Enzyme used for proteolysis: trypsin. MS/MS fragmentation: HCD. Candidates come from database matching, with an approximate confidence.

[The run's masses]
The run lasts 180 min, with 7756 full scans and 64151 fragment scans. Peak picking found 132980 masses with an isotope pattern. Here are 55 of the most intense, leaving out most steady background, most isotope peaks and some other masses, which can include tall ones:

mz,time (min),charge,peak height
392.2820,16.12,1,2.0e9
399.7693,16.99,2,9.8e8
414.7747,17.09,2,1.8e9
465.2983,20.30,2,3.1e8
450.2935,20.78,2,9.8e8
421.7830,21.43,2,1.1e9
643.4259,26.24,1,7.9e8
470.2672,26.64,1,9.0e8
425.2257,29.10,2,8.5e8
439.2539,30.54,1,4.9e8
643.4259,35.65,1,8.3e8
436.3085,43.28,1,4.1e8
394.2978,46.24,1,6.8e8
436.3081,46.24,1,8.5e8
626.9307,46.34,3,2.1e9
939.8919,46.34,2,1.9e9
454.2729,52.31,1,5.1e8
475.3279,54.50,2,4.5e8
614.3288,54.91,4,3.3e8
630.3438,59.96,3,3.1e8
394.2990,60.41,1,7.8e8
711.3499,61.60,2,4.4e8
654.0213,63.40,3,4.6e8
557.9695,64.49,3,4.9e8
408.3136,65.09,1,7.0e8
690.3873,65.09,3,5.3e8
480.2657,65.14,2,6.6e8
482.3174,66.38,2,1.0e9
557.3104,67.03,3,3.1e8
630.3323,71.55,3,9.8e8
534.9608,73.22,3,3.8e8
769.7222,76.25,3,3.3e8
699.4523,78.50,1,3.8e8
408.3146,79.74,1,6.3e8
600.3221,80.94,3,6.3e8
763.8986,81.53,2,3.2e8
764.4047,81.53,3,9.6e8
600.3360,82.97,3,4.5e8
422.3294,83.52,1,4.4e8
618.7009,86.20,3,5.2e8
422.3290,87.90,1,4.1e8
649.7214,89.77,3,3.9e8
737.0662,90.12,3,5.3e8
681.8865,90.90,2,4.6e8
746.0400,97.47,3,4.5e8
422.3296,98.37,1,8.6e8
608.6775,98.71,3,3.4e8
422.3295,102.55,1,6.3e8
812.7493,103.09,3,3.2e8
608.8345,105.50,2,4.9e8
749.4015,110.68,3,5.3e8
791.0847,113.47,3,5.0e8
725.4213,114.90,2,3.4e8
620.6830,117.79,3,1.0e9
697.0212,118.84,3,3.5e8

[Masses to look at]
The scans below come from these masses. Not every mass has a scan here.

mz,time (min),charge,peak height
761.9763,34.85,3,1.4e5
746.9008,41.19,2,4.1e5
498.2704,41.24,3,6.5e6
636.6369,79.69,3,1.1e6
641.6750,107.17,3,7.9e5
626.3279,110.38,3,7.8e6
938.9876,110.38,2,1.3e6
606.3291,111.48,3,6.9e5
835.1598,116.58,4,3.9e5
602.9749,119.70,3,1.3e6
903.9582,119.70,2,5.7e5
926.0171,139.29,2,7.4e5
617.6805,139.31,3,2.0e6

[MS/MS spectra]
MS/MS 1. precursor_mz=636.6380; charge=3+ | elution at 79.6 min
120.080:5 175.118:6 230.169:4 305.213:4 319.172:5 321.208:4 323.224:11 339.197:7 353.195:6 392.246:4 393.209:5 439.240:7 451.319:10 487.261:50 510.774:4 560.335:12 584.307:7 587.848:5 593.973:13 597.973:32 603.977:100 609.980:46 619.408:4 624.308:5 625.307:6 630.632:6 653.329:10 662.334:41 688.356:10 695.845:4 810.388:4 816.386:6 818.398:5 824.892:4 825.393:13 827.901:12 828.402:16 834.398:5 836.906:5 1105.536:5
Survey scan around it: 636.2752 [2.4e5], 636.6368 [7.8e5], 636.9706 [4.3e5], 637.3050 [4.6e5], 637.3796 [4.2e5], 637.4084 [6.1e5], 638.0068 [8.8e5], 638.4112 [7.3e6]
Peptide call: (tmtpro)-DREPFAFSS(ph)PASGR
Est. probability: 0.90
Close rivals: (tmtpro)-DREPFAFS(ph)SPASGR (prob. 0.05)
The doubt is over which residue is modified.
What each peak is, taking the likeliest candidate:
| m/z | ion |
|---|---|
| 120.080 | immonium F |
| 175.118 | y1 |
| 305.213 | whole tag |
| 319.172 | y3 |
| 353.195 | b3++ |
| 392.246 | a1 |
| 393.209 | b4-NH3++ |
| 487.261 | y5 |
| 510.774 | b6++ |
| 584.307 | b7++ |
| 603.977 | p-H3PO4+++ |
| 630.632 | p-H2O+++ |
| 662.334 | b9-H3PO4++ |
| 688.356 | b3-NH3 |
| 695.845 | y13-H3PO4++ |
| 818.398 | b13-H3PO4++ |
| 1105.536 | y11-H3PO4 |

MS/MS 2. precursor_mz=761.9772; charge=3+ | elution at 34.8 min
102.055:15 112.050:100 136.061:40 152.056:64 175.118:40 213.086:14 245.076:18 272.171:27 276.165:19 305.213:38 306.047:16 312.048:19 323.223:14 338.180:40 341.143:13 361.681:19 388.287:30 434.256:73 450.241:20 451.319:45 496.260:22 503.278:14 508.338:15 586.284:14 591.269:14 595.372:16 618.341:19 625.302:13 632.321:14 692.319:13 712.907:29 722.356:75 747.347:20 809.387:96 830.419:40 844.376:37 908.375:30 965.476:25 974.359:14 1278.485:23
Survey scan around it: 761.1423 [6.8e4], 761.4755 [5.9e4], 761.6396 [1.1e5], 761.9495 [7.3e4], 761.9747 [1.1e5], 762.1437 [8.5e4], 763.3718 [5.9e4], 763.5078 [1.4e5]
Peptide call: (tmtpro)-T(ph)DEDEDDDGVSPESHPR
Est. probability: 0.99
Close rivals: none
What each peak is:
| m/z | ion |
|---|---|
| 102.055 | immonium E |
| 175.118 | y1 |
| 272.171 | y2 |
| 305.213 | whole tag |
| 361.681 | y6++ |
| 496.260 | y4 |
| 503.278 | b2-H3PO4 |
| 625.302 | y5 |
| 632.321 | b3-H3PO4 |
| 722.356 | y6 |
| 747.347 | b4-H3PO4 |
| 809.387 | y7 |
| 965.476 | y9 |
| 974.359 | b5 |
| 1278.485 | b9-H3PO4 |

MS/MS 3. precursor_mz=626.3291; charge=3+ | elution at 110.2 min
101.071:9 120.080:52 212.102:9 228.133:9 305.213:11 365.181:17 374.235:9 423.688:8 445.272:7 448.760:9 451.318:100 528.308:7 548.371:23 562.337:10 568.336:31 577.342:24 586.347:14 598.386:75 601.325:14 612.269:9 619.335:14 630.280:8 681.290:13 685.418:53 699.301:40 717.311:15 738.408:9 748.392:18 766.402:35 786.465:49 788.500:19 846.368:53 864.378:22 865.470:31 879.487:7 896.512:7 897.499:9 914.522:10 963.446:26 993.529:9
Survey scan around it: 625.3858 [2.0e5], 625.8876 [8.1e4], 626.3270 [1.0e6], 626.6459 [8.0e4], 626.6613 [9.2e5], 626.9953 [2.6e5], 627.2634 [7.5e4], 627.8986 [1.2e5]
Peptide call: (tmtpro)-S(ph)ASSFVQTSFK(tmtpro)
Est. probability: 0.98
Close rivals: none
What each peak is:
| m/z | ion |
|---|---|
| 101.071 | immonium Q |
| 120.080 | immonium F |
| 228.133 | internal-VQ |
| 305.213 | whole tag |
| 445.272 | b2-H3PO4 |
| 448.760 | y5-H2O++ |
| 451.318 | y1 |
| 598.386 | y2 |
| 612.269 | b3-H2O |
| 619.335 | b4-H3PO4 |
| 630.280 | b3 |
| 685.418 | y3 |
| 699.301 | b4-H2O |
| 717.311 | b4 |
| 766.402 | b5-H3PO4 |
| 786.465 | y4 |
| 846.368 | b5-H2O |
| 864.378 | b5 |
| 865.470 | b6-H3PO4 |
| 896.512 | y5-H2O |
| 897.499 | y5-NH3 |
| 914.522 | y5 |
| 963.446 | b6 |
| 993.529 | b7-H3PO4 |

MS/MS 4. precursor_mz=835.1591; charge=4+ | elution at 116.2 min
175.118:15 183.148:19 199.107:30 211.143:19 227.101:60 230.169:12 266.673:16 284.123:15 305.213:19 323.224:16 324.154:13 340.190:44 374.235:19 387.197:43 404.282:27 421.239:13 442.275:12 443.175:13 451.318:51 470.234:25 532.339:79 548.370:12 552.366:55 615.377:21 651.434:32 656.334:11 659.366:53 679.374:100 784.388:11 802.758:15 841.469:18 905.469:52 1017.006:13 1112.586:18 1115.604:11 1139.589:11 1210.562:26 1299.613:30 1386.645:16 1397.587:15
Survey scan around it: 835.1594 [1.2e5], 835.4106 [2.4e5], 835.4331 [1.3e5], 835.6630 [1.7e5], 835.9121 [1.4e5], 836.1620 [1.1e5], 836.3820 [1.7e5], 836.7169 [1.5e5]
Peptide call: (tmtpro)-VQM(ox)PEPLLTGPEIQSPTSTEQSVT(ph)PDR
Est. probability: 0.85
Close rivals: none
What each peak is:
| m/z | ion |
|---|---|
| 175.118 | y1 |
| 183.148 | internal-PL-CO |
| 199.107 | internal-PT |
| 211.143 | internal-PL |
| 227.101 | internal-PE |
| 284.123 | internal-GPE |
| 305.213 | whole tag |
| 324.154 | internal-PEP |
| 387.197 | y3 |
| 404.282 | b1 |
| 470.234 | y4-H3PO4 |
| 532.339 | b2 |
| 615.377 | b3-CH4SO |
| 656.334 | y6-H3PO4 |
| 679.374 | b3 |
| 784.388 | y7-H3PO4 |
| 841.469 | b5-CH4SO |
| 905.469 | b5 |
| 1115.604 | b7 |
| 1299.613 | y12-H3PO4 |
| 1386.645 | y13-H3PO4 |
| 1397.587 | y12 |

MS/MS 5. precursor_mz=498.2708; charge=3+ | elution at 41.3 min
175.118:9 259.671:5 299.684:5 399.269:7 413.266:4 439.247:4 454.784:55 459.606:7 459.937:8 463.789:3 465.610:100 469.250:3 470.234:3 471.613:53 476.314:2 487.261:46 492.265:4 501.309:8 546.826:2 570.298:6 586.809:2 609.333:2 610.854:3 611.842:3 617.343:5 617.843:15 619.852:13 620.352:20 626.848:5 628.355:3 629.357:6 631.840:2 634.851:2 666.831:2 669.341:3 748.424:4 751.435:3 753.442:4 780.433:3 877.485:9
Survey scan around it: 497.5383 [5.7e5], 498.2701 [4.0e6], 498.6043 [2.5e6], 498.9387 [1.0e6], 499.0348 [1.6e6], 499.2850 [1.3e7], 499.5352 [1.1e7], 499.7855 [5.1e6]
Peptide call: (tmtpro)-GRPPLT(ph)PSQR
Est. probability: 0.99
Close rivals: none
What each peak is:
| m/z | ion |
|---|---|
| 175.118 | y1 |
| 259.671 | b2++ |
| 299.684 | b3-NH3++ |
| 413.266 | b5++ |
| 439.247 | y8-H3PO4++ |
| 454.784 | b6-H3PO4++ |
| 465.610 | p-H3PO4+++ |
| 469.250 | y4-H2O |
| 470.234 | y4-NH3 |
| 487.261 | y4 |
| 492.265 | p-H2O+++ |
| 501.309 | b2-NH3 |
| 546.826 | b8-H3PO4++ |
| 570.298 | y5-H3PO4 |
| 586.809 | b8-H2O++ |
| 610.854 | b9-H3PO4++ |
| 780.433 | y7-H3PO4 |
| 877.485 | y8-H3PO4 |

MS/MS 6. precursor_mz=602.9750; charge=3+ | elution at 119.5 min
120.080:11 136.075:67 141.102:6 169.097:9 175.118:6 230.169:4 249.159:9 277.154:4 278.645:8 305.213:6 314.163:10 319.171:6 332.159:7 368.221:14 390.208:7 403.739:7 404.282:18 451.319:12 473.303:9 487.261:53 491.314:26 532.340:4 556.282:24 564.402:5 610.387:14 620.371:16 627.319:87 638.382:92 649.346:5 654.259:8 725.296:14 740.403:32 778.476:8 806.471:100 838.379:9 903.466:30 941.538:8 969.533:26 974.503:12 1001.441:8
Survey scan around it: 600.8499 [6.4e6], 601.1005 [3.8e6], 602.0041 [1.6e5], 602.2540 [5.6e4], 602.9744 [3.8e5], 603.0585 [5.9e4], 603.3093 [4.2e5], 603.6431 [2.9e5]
Peptide call: (tmtpro)-VSFPAYLAS(ph)PAGSR
Est. probability: 0.99
Close rivals: none
What each peak is:
| m/z | ion |
|---|---|
| 120.080 | immonium F |
| 136.075 | immonium Y |
| 141.102 | internal-PA-CO |
| 169.097 | internal-PA |
| 175.118 | y1 |
| 249.159 | internal-YL-CO |
| 277.154 | internal-YL |
| 278.645 | y6-H3PO4++ |
| 305.213 | whole tag |
| 314.163 | y7-H3PO4++ |
| 319.171 | y3 |
| 332.159 | internal-SFP |
| 390.208 | y4 |
| 404.282 | b1 |
| 473.303 | b2-H2O |
| 487.261 | y5 |
| 491.314 | b2 |
| 556.282 | y6-H3PO4 |
| 610.387 | a3 |
| 620.371 | b3-H2O |
| 627.319 | y7-H3PO4 |
| 638.382 | b3 |
| 654.259 | y6 |
| 725.296 | y7 |
| 740.403 | y8-H3PO4 |
| 778.476 | a5 |
| 806.471 | b5 |
| 838.379 | y8 |
| 903.466 | y9-H3PO4 |
| 941.538 | a6 |
| 969.533 | b6 |
| 974.503 | y10-H3PO4 |
| 1001.441 | y9 |

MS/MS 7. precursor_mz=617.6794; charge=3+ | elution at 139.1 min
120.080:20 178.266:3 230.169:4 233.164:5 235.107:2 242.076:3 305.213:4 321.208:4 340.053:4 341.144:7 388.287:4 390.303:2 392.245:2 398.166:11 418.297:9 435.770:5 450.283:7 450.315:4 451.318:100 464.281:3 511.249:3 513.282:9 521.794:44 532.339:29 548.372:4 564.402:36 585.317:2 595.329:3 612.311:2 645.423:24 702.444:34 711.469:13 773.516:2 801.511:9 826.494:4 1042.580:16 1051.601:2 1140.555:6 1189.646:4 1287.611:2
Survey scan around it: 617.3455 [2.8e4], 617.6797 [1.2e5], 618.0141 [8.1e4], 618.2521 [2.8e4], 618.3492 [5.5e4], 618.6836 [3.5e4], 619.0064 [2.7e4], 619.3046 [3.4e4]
Peptide call: (tmtpro)-LNLGVS(ph)GDFIK(tmtpro)
Est. probability: 0.99
Close rivals: none
What each peak is:
| m/z | ion |
|---|---|
| 120.080 | immonium F |
| 305.213 | whole tag |
| 340.053 | internal-S(ph)GD |
| 390.303 | a1 |
| 418.297 | b1 |
| 451.318 | y1 |
| 532.339 | b2 |
| 564.402 | y2 |
| 645.423 | b3 |
| 702.444 | b4 |
| 711.469 | y3 |
| 773.516 | a5 |
| 801.511 | b5 |
| 826.494 | y4 |
| 1042.580 | b8-H3PO4 |
| 1051.601 | y7-H3PO4 |
| 1140.555 | b8 |
| 1189.646 | b9-H3PO4 |

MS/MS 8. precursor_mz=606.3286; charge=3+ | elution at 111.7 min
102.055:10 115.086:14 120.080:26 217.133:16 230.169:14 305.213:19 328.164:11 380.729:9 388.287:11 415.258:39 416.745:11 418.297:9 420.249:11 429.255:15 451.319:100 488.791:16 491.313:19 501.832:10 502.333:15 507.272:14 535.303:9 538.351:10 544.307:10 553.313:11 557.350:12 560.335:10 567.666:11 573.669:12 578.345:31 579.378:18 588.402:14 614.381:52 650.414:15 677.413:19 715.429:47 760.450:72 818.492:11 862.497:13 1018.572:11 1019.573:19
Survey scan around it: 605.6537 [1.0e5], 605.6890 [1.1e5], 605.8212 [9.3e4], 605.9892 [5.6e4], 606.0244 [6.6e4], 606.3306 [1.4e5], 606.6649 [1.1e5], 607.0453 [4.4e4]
Peptide call: (tmtpro)-SVSVT(ph)PFTYK(tmtpro)
Est. probability: 0.99
Close rivals: none
What each peak is:
| m/z | ion |
|---|---|
| 120.080 | immonium F |
| 305.213 | whole tag |
| 451.319 | y1 |
| 491.313 | b2 |
| 560.335 | b3-H2O |
| 573.669 | p-H3PO4+++ |
| 578.345 | b3 |
| 614.381 | y2 |
| 677.413 | b4 |
| 715.429 | y3 |
| 760.450 | b5-H3PO4 |
| 862.497 | y4 |

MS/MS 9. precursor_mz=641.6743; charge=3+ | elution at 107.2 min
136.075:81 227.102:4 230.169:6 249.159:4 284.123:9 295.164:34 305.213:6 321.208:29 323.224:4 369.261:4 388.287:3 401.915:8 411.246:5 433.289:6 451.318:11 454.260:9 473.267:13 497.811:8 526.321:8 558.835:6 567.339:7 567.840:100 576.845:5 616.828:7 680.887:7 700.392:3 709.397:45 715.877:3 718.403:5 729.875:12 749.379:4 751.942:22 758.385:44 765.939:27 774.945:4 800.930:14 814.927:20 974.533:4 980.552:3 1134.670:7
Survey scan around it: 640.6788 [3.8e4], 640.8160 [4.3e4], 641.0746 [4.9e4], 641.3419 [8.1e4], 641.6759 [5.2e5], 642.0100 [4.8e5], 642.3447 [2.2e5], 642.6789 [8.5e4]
Peptide call: (tmtpro)-K(tmtpro)QEGT(ph)PEGLYL
Est. probability: 0.99
Close rivals: none
What each peak is:
| m/z | ion |
|---|---|
| 136.075 | immonium Y |
| 227.102 | internal-PE |
| 284.123 | internal-PEG |
| 295.164 | y2 |
| 305.213 | whole tag |
| 369.261 | b1++ |
| 433.289 | b2++ |
| 497.811 | b3++ |
| 526.321 | b4++ |
| 567.840 | b5-H3PO4++ |
| 616.828 | b5++ |
| 680.887 | b7-H3PO4++ |
| 709.397 | b8-H3PO4++ |
| 729.875 | b7++ |
| 749.379 | b8-H2O++ |
| 758.385 | b8++ |
| 765.939 | b9-H3PO4++ |
| 814.927 | b9++ |
| 1134.670 | b5-H3PO4 |

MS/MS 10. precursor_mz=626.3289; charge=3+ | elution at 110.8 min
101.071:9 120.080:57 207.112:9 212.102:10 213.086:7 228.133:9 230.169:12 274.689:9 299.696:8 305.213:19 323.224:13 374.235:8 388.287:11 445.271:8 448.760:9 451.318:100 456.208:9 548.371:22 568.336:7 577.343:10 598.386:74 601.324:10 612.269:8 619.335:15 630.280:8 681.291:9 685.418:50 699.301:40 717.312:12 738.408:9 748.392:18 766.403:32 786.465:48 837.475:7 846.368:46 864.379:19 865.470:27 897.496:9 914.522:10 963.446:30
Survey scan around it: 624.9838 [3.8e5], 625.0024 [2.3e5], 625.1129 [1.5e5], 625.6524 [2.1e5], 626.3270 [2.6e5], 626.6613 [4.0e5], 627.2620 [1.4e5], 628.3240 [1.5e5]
Same precursor as scan 3. The peaks in common include scan 3's b4, b5, b6, y1, y2, y3, y4 and y5.
Peptide call: (tmtpro)-S(ph)ASSFVQTSFK(tmtpro)
Est. probability: 0.98
Close rivals: none
What each peak is:
| m/z | ion |
|---|---|
| 101.071 | immonium Q |
| 120.080 | immonium F |
| 228.133 | internal-VQ |
| 299.696 | y2++ |
| 305.213 | whole tag |
| 445.271 | b2-H3PO4 |
| 448.760 | y5-H2O++ |
| 451.318 | y1 |
| 598.386 | y2 |
| 612.269 | b3-H2O |
| 619.335 | b4-H3PO4 |
| 630.280 | b3 |
| 685.418 | y3 |
| 699.301 | b4-H2O |
| 717.312 | b4 |
| 766.403 | b5-H3PO4 |
| 786.465 | y4 |
| 846.368 | b5-H2O |
| 864.379 | b5 |
| 865.470 | b6-H3PO4 |
| 897.496 | y5-NH3 |
| 914.522 | y5 |
| 963.446 | b6 |

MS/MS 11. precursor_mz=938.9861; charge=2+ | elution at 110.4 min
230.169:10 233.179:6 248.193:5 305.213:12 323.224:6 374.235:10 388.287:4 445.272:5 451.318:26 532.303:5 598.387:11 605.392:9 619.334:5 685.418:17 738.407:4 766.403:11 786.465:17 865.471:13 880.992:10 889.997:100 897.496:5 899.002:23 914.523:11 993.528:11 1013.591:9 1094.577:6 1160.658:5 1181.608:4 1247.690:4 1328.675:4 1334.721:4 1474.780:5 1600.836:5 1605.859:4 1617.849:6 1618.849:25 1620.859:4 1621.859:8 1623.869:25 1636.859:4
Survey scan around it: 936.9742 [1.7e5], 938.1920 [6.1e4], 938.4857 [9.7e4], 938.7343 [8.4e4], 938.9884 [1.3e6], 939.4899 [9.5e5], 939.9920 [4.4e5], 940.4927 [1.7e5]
Same neutral mass as scan 10, at another charge and at about the same time. Shared peaks include scan 10's y1, y2, y3, y4 and y5.
Peptide call: (tmtpro)-S(ph)ASSFVQTSFK(tmtpro)
Est. probability: 0.99
Close rivals: none
What each peak is:
| m/z | ion |
|---|---|
| 305.213 | whole tag |
| 445.272 | b2-H3PO4 |
| 451.318 | y1 |
| 532.303 | b3-H3PO4 |
| 598.387 | y2 |
| 619.334 | b4-H3PO4 |
| 685.418 | y3 |
| 766.403 | b5-H3PO4 |
| 786.465 | y4 |
| 865.471 | b6-H3PO4 |
| 889.997 | p-H3PO4++ |
| 897.496 | y5-NH3 |
| 914.523 | y5 |
| 993.528 | b7-H3PO4 |
| 1013.591 | y6 |
| 1094.577 | b8-H3PO4 |
| 1160.658 | y7 |
| 1181.608 | b9-H3PO4 |
| 1247.690 | y8 |
| 1328.675 | b10-H3PO4 |
| 1334.721 | y9 |

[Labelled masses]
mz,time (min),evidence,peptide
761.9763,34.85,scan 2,(tmtpro)-T(ph)DEDEDDDGVSPESHPR
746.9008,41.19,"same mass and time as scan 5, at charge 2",(tmtpro)-GRPPLT(ph)PSQR
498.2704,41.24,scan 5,(tmtpro)-GRPPLT(ph)PSQR
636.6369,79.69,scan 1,(tmtpro)-DREPFAFSS(ph)PASGR (site uncertain)
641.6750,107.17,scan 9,(tmtpro)-K(tmtpro)QEGT(ph)PEGLYL
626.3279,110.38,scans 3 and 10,(tmtpro)-S(ph)ASSFVQTSFK(tmtpro)
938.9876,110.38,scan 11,(tmtpro)-S(ph)ASSFVQTSFK(tmtpro)
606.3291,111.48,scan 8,(tmtpro)-SVSVT(ph)PFTYK(tmtpro)
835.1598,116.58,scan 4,(tmtpro)-VQM(ox)PEPLLTGPEIQSPTSTEQSVT(ph)PDR
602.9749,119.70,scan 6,(tmtpro)-VSFPAYLAS(ph)PAGSR
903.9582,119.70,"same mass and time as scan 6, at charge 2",(tmtpro)-VSFPAYLAS(ph)PAGSR
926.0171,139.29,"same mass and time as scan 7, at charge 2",(tmtpro)-LNLGVS(ph)GDFIK(tmtpro)
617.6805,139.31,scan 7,(tmtpro)-LNLGVS(ph)GDFIK(tmtpro)